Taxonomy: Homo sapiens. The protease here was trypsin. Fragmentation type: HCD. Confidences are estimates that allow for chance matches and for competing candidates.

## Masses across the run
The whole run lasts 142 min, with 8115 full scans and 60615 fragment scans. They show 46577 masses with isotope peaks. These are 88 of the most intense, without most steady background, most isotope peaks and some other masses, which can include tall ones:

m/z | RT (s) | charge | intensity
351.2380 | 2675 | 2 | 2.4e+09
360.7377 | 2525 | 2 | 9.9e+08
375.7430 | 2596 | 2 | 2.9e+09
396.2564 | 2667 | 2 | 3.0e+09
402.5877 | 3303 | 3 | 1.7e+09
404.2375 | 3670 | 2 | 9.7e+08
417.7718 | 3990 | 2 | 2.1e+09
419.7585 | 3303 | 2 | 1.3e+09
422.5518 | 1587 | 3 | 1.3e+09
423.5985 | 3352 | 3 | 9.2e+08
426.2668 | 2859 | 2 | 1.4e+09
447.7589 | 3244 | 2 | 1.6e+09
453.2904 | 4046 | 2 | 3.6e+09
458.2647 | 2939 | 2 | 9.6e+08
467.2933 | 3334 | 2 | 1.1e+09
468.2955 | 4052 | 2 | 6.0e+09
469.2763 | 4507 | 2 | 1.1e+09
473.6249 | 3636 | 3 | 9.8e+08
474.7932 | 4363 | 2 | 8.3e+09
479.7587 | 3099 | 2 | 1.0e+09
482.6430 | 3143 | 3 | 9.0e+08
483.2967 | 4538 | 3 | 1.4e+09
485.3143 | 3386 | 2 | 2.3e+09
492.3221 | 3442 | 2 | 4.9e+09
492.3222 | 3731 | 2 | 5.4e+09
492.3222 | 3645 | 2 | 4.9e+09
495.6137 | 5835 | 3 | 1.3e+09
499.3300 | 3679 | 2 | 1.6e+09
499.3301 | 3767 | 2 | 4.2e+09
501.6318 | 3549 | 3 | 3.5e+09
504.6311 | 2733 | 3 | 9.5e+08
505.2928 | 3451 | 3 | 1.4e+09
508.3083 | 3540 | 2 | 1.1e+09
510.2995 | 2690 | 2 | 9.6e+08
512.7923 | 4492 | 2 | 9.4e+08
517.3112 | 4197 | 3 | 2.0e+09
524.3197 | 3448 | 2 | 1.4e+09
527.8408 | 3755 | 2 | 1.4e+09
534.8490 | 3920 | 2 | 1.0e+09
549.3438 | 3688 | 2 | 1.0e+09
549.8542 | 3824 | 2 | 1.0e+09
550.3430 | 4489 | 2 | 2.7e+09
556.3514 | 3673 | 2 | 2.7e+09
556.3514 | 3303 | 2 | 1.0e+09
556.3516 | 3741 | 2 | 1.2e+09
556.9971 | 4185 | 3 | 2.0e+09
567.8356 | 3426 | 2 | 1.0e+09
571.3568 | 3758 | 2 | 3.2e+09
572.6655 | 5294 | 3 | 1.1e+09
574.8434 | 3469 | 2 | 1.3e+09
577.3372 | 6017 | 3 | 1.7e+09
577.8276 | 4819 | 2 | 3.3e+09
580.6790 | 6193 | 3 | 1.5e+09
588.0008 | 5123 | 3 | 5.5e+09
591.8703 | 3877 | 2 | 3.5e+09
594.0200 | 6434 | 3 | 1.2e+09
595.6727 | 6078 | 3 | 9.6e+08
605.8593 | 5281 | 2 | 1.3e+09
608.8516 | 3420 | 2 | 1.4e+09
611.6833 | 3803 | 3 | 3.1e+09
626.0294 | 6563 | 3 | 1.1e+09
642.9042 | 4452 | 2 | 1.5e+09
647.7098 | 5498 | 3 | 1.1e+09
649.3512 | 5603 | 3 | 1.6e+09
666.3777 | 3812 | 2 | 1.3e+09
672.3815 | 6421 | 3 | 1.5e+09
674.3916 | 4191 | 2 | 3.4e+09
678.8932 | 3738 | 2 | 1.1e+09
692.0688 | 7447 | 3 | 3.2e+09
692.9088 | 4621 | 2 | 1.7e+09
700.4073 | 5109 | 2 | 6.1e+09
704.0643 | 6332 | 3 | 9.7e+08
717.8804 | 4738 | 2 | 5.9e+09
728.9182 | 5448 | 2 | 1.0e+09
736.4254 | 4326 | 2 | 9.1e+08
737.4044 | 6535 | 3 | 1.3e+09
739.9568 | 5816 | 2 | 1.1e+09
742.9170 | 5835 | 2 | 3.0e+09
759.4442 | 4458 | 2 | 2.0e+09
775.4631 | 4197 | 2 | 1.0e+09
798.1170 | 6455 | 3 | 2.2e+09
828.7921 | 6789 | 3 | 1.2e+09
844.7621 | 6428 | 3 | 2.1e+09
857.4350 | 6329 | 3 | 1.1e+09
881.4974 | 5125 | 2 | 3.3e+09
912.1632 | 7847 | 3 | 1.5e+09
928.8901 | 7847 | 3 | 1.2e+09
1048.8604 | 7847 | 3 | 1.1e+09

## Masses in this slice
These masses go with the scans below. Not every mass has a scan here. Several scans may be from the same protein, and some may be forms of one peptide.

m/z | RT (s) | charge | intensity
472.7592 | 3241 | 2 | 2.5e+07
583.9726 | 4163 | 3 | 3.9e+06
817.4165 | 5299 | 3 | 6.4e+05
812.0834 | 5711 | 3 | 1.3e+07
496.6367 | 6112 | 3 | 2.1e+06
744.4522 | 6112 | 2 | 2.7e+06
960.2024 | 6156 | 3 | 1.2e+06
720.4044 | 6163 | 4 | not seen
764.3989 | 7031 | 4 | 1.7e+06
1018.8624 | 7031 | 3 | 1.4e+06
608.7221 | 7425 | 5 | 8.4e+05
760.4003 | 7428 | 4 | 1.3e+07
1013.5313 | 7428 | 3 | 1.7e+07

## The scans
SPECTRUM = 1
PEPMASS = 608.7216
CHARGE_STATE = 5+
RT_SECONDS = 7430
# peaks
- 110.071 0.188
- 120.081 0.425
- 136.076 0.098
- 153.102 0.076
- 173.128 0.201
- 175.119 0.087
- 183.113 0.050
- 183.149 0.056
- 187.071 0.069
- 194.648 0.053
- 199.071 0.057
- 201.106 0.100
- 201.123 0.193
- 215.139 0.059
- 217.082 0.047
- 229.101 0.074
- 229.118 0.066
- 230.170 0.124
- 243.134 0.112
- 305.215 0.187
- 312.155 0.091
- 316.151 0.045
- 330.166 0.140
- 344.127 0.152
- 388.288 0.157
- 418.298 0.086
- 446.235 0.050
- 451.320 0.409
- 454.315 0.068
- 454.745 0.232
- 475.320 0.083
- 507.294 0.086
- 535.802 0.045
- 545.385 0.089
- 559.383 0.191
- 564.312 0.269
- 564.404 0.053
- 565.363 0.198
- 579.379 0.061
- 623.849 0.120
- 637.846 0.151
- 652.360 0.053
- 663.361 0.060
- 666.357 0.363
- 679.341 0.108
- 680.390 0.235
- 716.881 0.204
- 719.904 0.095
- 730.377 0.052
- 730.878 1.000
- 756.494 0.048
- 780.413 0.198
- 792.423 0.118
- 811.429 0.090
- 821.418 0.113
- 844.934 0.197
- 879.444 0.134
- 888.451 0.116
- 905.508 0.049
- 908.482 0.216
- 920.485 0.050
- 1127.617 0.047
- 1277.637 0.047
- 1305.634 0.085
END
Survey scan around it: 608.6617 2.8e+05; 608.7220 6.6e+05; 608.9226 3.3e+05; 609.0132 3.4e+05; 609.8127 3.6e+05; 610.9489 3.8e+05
Marked peaks: y1 451.320 | y2 565.363 | y3 680.390 | y4 811.429 | y5 908.482 | y5++ 454.745 | b1 418.298 | b5++ 507.294 | b6++ 535.802 | b7 1127.617 | b7++ 564.312 | b8++ 637.846 | b9++ 666.357 | b10++ 730.878 | b11++ 780.413 | b12++ 844.934 | b13++ 888.451 | y3-NH3 663.361 | y5-NH3++ 446.235 | b13-H2O++ 879.444 | internal SI-CO 173.128 | internal SI-H2O 183.113 | internal GE 187.071 | internal ES-H2O 199.071 | internal PM-CO 201.106 | internal SI 201.123 | internal IE-CO 215.139 | internal ES 217.082 | internal PM 229.101 | internal EV 229.118 | internal IE 243.134 | internal ESI-H2O 312.155 | internal VES 316.151 | internal ESI 330.166 | internal PMD 344.127 | F immonium 120.081 | Y immonium 136.076 | cleaved tag 305.215
Proposed peptide: [TMTpro]-IREYFGGFGEVESIELPMDNK[TMTpro] isolated at M+1
Reliability: 99%
Other candidates: none

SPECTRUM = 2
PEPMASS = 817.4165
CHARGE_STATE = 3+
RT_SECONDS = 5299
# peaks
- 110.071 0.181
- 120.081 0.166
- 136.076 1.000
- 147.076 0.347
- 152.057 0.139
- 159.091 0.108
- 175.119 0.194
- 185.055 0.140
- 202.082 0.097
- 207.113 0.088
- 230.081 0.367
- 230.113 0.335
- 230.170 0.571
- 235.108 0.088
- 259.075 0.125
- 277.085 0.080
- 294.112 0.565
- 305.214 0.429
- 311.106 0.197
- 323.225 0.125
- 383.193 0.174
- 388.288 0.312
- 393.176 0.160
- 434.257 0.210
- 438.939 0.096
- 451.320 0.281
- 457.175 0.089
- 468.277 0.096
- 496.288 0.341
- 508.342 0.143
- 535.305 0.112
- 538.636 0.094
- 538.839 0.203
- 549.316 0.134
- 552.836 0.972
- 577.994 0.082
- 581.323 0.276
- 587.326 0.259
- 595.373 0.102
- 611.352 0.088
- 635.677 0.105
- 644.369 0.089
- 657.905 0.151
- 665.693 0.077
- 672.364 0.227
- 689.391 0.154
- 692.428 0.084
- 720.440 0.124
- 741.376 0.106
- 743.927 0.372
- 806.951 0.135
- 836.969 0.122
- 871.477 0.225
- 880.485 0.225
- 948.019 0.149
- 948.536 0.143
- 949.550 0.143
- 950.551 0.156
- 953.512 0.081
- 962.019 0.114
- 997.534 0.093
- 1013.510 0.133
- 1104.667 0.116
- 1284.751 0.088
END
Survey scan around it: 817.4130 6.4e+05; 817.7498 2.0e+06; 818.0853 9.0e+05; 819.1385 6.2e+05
Marked peaks: y1 147.076 | y2 294.112 | y3 457.175 | b1 434.257 | b2 535.305 | b3 672.364 | b4 1104.667 | b4++ 552.836 | b6++ 657.905 | b8++ 743.927 | b9++ 836.969 | b10++ 880.485 | b11++ 962.019 | b12++ 997.534 | y2-CH4SO 230.113 | y2-NH3 277.085 | y3-CH4SO 393.176 | b10-H2O++ 871.477 | a3 644.369 | internal YA-CO 207.113 | internal YA 235.108 | internal YM[Oxidation] 311.106 | internal PLGD 383.193 | H immonium 110.071 | Y immonium 136.076 | W immonium 159.091 | cleaved tag 305.214
Proposed peptide: [TMTpro]-ETHK[TMTpro]PLGDWSYAYM[Oxidation]Q
Reliability: 99%
Other candidates: none

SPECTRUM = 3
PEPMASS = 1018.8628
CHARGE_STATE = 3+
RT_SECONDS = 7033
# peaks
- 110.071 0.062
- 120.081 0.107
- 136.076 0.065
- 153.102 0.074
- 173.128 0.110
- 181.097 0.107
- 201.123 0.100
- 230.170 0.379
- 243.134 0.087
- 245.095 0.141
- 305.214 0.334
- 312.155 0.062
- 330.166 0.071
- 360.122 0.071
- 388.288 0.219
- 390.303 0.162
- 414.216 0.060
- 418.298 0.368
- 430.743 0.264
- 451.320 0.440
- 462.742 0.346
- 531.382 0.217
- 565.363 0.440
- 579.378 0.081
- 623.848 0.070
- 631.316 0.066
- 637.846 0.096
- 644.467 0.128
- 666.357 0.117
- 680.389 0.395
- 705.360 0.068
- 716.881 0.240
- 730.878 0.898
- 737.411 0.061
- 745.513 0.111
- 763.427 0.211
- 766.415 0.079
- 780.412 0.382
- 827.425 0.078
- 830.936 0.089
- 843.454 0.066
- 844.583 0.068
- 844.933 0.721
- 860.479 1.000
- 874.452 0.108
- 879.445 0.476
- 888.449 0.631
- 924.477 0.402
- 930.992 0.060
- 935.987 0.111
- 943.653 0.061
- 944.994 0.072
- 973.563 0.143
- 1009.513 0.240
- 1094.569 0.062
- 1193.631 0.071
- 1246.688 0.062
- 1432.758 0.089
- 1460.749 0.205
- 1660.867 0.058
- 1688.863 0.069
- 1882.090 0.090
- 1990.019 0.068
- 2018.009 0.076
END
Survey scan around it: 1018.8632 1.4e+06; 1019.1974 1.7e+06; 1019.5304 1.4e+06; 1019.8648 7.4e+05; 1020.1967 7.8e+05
Marked peaks: y1 451.320 | y2 565.363 | y3 680.389 | y4 827.425 | y4++ 414.216 | y5 924.477 | y5++ 462.742 | b1 418.298 | b8++ 637.846 | b9++ 666.357 | b10 1460.749 | b10++ 730.878 | b11++ 780.412 | b12 1688.863 | b12++ 844.933 | b13++ 888.449 | b14++ 944.994 | b15 2018.009 | b15++ 1009.513 | y4-CH4SO 763.427 | y5-CH4SO 860.479 | y5-CH4SO++ 430.743 | y6-CH4SO 973.563 | b13-H2O++ 879.445 | b14-H2O++ 935.987 | a1 390.303 | a10 1432.758 | a12 1660.867 | a15 1990.019 | internal SI-CO 173.128 | internal SI 201.123 | internal IE 243.134 | internal PM[Oxidation] 245.095 | internal ESI-H2O 312.155 | internal ESI 330.166 | internal PM[Oxidation]D 360.122 | F immonium 120.081 | Y immonium 136.076 | cleaved tag 305.214
Proposed peptide: [TMTpro]-IREYFGGFGEVESIELPM[Oxidation]DNK[TMTpro]
Reliability: 99%
Other candidates: none
Probably co-isolated: [TMTpro]-IIITVVEEQEQK[TMTpro]/2 at m/z 1019.11, with b2 531.382 | y2 579.378 | b3 644.467 | b4 745.513 | b5 844.583 | b6 943.653 | y6 1094.569 | y7 1193.631

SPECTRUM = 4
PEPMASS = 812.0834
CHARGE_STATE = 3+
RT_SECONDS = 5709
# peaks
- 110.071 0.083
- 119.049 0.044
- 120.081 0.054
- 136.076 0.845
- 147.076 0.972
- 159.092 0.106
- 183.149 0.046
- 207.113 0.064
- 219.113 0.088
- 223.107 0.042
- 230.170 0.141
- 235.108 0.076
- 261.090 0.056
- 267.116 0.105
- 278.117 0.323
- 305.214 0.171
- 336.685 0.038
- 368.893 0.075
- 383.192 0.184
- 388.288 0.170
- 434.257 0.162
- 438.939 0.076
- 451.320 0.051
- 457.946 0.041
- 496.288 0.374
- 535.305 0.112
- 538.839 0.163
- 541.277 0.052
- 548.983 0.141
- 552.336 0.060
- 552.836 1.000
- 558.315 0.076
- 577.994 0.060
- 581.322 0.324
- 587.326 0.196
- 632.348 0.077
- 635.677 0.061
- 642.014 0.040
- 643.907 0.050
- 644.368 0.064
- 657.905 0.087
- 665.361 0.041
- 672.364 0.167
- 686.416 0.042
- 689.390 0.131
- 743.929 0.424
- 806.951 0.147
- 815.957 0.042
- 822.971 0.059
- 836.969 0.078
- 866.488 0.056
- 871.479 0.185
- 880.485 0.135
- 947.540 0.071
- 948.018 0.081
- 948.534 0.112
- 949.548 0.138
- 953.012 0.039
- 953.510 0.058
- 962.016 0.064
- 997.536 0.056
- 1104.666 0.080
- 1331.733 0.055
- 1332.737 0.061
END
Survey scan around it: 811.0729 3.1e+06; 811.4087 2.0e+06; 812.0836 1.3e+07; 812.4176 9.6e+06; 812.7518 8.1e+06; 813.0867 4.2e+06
Against scan 2, the neutral mass is about 16.00 Da lighter. Recurring here: that scan's b4++, b6++, b8++, b9++, b10++, b11++, b12++ and y1. Moved by the same mass: scan 2's y2 to 278.117.
Marked peaks: y1 147.076 | y2 278.117 | b1 434.257 | b2 535.305 | b3 672.364 | b3++ 336.685 | b4 1104.666 | b4++ 552.836 | b6++ 657.905 | b7++ 686.416 | b8++ 743.929 | b9++ 836.969 | b10++ 880.485 | b11++ 962.016 | b12++ 997.536 | y2-NH3 261.090 | b10-H2O++ 871.479 | b11-H2O++ 953.012 | b11-NH3++ 953.510 | a3 644.368 | internal YA-CO 207.113 | internal YA 235.108 | internal PLGD 383.192 | H immonium 110.071 | Y immonium 136.076 | W immonium 159.092 | cleaved tag 305.214
Proposed peptide: [TMTpro]-ETHK[TMTpro]PLGDWSYAYMQ
Reliability: 99%
Other candidates: none

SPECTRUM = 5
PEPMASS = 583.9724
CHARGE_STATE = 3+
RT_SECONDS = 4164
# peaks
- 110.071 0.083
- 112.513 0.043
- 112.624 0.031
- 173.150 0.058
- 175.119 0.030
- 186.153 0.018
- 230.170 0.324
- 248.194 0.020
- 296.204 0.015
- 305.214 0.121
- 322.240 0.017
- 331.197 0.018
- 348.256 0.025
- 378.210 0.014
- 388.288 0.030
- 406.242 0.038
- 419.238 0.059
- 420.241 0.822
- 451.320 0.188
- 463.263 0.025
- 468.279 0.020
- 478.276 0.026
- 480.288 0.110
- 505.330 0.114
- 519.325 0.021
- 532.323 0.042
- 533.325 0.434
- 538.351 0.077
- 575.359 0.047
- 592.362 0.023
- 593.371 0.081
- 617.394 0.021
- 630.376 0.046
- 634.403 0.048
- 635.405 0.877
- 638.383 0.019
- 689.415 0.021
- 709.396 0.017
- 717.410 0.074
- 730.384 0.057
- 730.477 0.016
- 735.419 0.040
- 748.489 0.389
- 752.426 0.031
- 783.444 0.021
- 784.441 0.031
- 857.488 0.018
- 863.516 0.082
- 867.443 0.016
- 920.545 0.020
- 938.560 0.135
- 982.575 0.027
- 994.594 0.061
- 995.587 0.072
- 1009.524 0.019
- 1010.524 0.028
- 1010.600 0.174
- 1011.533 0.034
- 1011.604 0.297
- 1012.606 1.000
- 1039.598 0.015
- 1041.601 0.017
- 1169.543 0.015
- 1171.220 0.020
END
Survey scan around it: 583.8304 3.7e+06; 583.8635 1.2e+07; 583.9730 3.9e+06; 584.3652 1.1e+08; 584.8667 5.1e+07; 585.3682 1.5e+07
Marked peaks: y1 175.119 | y7 730.384 | y8 867.443 | y11 1169.543 | b1 468.279 | b3 638.383 | b4 752.426 | H immonium 110.071 | cleaved tag 305.214
Proposed peptide: [TMTpro]-YIGNMHGNEVVGR
Reliability: 90%
Other candidates: none

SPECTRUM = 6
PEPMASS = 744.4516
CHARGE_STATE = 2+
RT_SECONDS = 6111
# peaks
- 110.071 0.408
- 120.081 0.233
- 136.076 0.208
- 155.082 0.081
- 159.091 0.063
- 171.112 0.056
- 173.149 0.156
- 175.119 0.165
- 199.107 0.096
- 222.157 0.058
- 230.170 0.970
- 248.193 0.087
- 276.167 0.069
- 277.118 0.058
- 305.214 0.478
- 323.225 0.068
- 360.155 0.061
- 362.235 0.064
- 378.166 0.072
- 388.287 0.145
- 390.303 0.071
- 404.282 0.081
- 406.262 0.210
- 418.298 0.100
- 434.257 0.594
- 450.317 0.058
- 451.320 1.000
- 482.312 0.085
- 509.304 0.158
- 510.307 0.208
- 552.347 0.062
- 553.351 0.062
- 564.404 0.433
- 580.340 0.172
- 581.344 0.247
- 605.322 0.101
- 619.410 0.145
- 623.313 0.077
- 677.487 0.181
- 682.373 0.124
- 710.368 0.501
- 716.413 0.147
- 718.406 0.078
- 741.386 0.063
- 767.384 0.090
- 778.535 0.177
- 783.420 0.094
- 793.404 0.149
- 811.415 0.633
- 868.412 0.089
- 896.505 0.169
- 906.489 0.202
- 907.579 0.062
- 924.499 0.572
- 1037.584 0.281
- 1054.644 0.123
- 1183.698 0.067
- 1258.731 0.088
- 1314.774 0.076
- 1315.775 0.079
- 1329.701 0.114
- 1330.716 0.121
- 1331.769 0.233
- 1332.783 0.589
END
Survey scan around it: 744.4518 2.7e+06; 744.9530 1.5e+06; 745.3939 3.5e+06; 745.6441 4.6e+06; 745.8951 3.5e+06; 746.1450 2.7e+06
Marked peaks: y1 451.320 | y2 564.404 | y3 677.487 | y4 778.535 | y5 907.579 | y6 1054.644 | b1 434.257 | b3 710.368 | b4 811.415 | b5 924.499 | b6 1037.584 | b4-H2O 793.404 | b5-H2O 906.489 | a1 406.262 | a3 682.373 | a4 783.420 | a5 896.505 | internal FE 277.118 | internal FET-H2O 360.155 | internal FET 378.166 | F immonium 120.081 | cleaved tag 305.214
Proposed peptide: [TMTpro]-EFETLIK[TMTpro]
Reliability: 99%
Other candidates: none

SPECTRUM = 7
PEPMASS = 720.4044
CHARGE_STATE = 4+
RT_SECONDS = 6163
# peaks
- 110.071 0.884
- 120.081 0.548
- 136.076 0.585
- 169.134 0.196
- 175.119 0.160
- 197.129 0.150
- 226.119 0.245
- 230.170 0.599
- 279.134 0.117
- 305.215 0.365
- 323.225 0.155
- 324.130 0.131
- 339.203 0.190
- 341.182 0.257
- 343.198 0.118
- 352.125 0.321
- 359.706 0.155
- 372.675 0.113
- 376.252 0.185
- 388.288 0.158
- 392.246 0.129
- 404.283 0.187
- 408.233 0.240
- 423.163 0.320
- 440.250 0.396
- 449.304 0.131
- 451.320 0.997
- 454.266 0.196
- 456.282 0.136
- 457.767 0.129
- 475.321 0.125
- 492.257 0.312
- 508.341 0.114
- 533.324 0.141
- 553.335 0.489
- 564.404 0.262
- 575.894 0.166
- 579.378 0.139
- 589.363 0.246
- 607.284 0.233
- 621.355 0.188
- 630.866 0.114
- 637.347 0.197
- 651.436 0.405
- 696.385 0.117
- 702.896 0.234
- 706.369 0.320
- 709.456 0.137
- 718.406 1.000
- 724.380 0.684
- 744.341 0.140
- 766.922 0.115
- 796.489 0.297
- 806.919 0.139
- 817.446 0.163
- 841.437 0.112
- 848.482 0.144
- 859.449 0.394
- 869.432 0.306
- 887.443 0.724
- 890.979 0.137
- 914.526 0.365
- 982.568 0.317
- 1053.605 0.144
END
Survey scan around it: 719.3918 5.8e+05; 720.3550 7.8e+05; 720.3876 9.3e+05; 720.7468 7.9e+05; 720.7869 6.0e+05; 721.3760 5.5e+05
Marked peaks: y1 451.320 | y2 579.378 | y8++ 630.866 | y10++ 702.896 | y11++ 766.922 | y12++ 817.446 | y13++ 890.979 | b1 404.283 | b2 475.321 | b3 589.363 | b4 718.406 | b6 914.526 | F immonium 120.081 | cleaved tag 305.215
Proposed peptide: [TMTpro]-VANEPVLAFTQGSPERDALQK[TMTpro]
Reliability: 99%
Other candidates: none

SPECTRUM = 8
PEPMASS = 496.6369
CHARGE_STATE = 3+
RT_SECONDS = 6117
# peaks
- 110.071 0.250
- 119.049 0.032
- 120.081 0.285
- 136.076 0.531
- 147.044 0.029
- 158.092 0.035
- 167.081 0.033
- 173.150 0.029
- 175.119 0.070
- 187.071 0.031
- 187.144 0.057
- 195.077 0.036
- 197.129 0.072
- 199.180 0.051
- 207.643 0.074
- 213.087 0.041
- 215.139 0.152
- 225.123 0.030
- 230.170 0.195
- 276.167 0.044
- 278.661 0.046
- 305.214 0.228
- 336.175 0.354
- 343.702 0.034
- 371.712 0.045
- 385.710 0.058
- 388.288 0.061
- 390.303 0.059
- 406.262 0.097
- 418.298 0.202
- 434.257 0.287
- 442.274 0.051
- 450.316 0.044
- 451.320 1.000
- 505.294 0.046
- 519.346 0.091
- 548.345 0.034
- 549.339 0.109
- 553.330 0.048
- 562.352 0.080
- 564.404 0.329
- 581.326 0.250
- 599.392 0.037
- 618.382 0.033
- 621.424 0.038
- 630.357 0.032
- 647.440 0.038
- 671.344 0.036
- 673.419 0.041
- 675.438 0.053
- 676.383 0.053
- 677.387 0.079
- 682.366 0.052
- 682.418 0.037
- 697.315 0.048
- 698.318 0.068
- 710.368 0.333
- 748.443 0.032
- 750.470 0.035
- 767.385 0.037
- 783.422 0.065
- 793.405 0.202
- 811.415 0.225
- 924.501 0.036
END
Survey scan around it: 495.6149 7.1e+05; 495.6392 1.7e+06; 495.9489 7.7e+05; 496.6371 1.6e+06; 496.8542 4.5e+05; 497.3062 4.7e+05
The same neutral mass as scan 6, at another charge and at about the same time. Shared peaks include scan 6's b1, b3, b4, b5, y1 and y2.
Marked peaks: y1 451.320 | y2 564.404 | b1 434.257 | b2 581.326 | b3 710.368 | b4 811.415 | b5 924.501 | b4-H2O 793.405 | a1 406.262 | a2 553.330 | a3 682.366 | a4 783.422 | internal TL-CO 187.144 | internal TL-H2O 197.129 | internal TL 215.139 | F immonium 120.081 | cleaved tag 305.214
Proposed peptide: [TMTpro]-EFETLIK[TMTpro]
Reliability: 99%
Other candidates: none

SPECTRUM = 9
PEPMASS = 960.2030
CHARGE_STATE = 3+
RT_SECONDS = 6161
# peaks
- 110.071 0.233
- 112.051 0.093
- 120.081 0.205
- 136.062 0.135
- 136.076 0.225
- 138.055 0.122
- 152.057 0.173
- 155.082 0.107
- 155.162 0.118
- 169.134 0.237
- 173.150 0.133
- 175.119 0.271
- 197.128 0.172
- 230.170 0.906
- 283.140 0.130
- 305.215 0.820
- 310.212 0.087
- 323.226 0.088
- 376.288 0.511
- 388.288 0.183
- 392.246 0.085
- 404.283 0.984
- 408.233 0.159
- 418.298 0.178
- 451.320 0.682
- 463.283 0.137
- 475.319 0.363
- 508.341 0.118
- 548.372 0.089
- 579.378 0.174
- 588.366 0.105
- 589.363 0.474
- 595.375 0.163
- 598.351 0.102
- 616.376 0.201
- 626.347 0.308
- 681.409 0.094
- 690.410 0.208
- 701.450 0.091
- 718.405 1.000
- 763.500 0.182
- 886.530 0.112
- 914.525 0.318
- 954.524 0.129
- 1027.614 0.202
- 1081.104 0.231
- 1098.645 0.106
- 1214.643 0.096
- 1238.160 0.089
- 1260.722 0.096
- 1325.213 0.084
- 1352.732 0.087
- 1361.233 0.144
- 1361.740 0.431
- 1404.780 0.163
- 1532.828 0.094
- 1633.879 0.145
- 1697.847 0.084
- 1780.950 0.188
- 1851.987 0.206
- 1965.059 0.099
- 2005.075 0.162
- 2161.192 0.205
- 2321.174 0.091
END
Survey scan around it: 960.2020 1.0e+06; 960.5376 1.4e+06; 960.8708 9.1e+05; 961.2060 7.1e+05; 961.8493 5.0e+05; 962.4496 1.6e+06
The same neutral mass as scan 7, at another charge and at about the same time. The peaks in common include scan 7's b1, b2, b3, b4, b6, y1 and y2.
Marked peaks: y1 451.320 | y2 579.378 | y4 763.500 | y8 1260.722 | y10 1404.780 | y11 1532.828 | y12 1633.879 | y13 1780.950 | y14 1851.987 | y15 1965.059 | y17 2161.192 | y17++ 1081.104 | y20++ 1238.160 | b1 404.283 | b2 475.319 | b3 589.363 | b4 718.405 | b6 914.525 | b7 1027.614 | b8 1098.645 | b20++ 1214.643 | a1 376.288 | a4 690.410 | a6 886.530 | parent-NH3+++ 954.524 | internal PV-CO 169.134 | internal PV 197.128 | internal PVL 310.212 | F immonium 120.081 | cleaved tag 305.215
Proposed peptide: [TMTpro]-VANEPVLAFTQGSPERDALQK[TMTpro]
Reliability: 99%
Other candidates: none

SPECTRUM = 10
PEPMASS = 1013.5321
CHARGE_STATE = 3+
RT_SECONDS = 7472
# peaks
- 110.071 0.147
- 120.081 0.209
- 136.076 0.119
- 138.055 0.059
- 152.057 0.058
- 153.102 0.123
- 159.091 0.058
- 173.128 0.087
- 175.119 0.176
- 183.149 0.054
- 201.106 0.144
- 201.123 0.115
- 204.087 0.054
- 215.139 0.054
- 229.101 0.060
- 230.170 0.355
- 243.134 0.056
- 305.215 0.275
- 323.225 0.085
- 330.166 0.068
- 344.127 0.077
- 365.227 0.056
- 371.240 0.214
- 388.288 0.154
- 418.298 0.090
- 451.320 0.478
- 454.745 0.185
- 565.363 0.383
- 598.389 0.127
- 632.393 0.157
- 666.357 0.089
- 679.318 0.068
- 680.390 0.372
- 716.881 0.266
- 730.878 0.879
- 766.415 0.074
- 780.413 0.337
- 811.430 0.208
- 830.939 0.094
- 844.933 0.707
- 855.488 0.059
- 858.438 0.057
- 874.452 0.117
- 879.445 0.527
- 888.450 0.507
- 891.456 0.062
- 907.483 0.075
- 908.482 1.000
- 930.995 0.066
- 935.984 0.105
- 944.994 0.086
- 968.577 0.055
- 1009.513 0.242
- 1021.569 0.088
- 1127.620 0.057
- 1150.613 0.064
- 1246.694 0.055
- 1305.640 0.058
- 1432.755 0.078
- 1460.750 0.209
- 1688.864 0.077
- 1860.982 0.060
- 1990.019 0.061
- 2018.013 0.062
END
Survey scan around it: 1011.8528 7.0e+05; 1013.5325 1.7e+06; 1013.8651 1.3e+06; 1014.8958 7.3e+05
Against scan 3, the neutral mass is about 15.99 Da lighter. The peaks in common include that scan's b12++, b13++, b14++, b15, b15++, y1, y2 and y3. Moved by the same mass, divided by the ion's charge: scan 3's y4 to 811.430, y5 to 908.482, y5++ to 454.745.
Marked peaks: y1 451.320 | y2 565.363 | y3 680.390 | y4 811.430 | y5 908.482 | y5++ 454.745 | y6 1021.569 | y7 1150.613 | b1 418.298 | b7 1127.620 | b9++ 666.357 | b10 1460.750 | b10++ 730.878 | b11++ 780.413 | b12 1688.864 | b12++ 844.933 | b13++ 888.450 | b14++ 944.994 | b15 2018.013 | b15++ 1009.513 | y5-NH3 891.456 | b13-H2O++ 879.445 | b14-H2O++ 935.984 | a10 1432.755 | a15 1990.019 | internal SI-CO 173.128 | internal PM-CO 201.106 | internal SI 201.123 | internal IE-CO 215.139 | internal PM 229.101 | internal IE 243.134 | internal ESI 330.166 | internal PMD 344.127 | F immonium 120.081 | Y immonium 136.076 | cleaved tag 305.215
Proposed peptide: [TMTpro]-IREYFGGFGEVESIELPMDNK[TMTpro]
Reliability: 99%
Other candidates: none

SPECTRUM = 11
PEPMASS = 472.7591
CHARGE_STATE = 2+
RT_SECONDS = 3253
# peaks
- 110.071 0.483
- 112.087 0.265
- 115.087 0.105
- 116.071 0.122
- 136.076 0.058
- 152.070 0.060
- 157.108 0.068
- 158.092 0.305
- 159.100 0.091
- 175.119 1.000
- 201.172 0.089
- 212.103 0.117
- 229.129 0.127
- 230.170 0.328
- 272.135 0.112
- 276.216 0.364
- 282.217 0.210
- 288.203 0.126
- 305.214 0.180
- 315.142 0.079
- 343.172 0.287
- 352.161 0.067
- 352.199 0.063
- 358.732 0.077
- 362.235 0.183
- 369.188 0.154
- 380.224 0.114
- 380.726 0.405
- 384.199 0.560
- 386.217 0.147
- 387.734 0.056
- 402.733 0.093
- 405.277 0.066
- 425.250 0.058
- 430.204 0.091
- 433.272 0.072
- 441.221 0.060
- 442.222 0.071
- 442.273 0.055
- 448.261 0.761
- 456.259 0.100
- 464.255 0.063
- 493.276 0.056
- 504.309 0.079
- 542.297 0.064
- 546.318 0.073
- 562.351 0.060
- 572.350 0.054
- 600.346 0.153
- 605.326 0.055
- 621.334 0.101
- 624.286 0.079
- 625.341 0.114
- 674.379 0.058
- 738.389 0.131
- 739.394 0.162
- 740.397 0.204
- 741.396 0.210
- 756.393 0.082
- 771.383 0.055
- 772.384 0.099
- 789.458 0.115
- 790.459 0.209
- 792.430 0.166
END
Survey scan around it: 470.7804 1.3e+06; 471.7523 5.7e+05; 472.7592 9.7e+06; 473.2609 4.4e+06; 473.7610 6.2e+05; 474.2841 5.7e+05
Marked peaks: none made
Proposed peptide: unassigned

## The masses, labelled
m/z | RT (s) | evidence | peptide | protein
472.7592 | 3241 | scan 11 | unlabelled | -
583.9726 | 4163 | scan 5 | [TMTpro]-YIGNMHGNEVVGR | CPD
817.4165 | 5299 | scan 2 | [TMTpro]-ETHK[TMTpro]PLGDWSYAYM[Oxidation]Q | ALDH4A1
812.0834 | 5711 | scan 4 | [TMTpro]-ETHK[TMTpro]PLGDWSYAYMQ | ALDH4A1
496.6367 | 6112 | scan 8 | [TMTpro]-EFETLIK[TMTpro] | CPD
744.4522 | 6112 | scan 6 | [TMTpro]-EFETLIK[TMTpro] | CPD
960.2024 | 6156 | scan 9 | [TMTpro]-VANEPVLAFTQGSPERDALQK[TMTpro] | ALDH4A1
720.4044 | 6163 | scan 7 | [TMTpro]-VANEPVLAFTQGSPERDALQK[TMTpro] | ALDH4A1
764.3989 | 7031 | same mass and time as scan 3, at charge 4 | [TMTpro]-IREYFGGFGEVESIELPM[Oxidation]DNK[TMTpro] | HNRNPD
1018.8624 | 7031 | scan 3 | [TMTpro]-IREYFGGFGEVESIELPM[Oxidation]DNK[TMTpro] | HNRNPD
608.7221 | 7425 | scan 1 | [TMTpro]-IREYFGGFGEVESIELPMDNK[TMTpro] isolated at M+1 | HNRNPD
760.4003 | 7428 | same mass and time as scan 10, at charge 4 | [TMTpro]-IREYFGGFGEVESIELPMDNK[TMTpro] | HNRNPD
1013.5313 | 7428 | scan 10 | [TMTpro]-IREYFGGFGEVESIELPMDNK[TMTpro] | HNRNPD

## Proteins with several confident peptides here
- Scans 2, 4, 7 and 9: 2 peptides of Delta-1-pyrroline-5-carboxylate dehydrogenase, mitochondrial (ALDH4A1, P30038). These scans cover residues 32-52 and 549-563 of its 563 residues.
- Scans 5, 6 and 8: 2 peptides of Carboxypeptidase D (CPD, O75976). These scans cover residues 559-571 and 901-907 of its 1380 residues.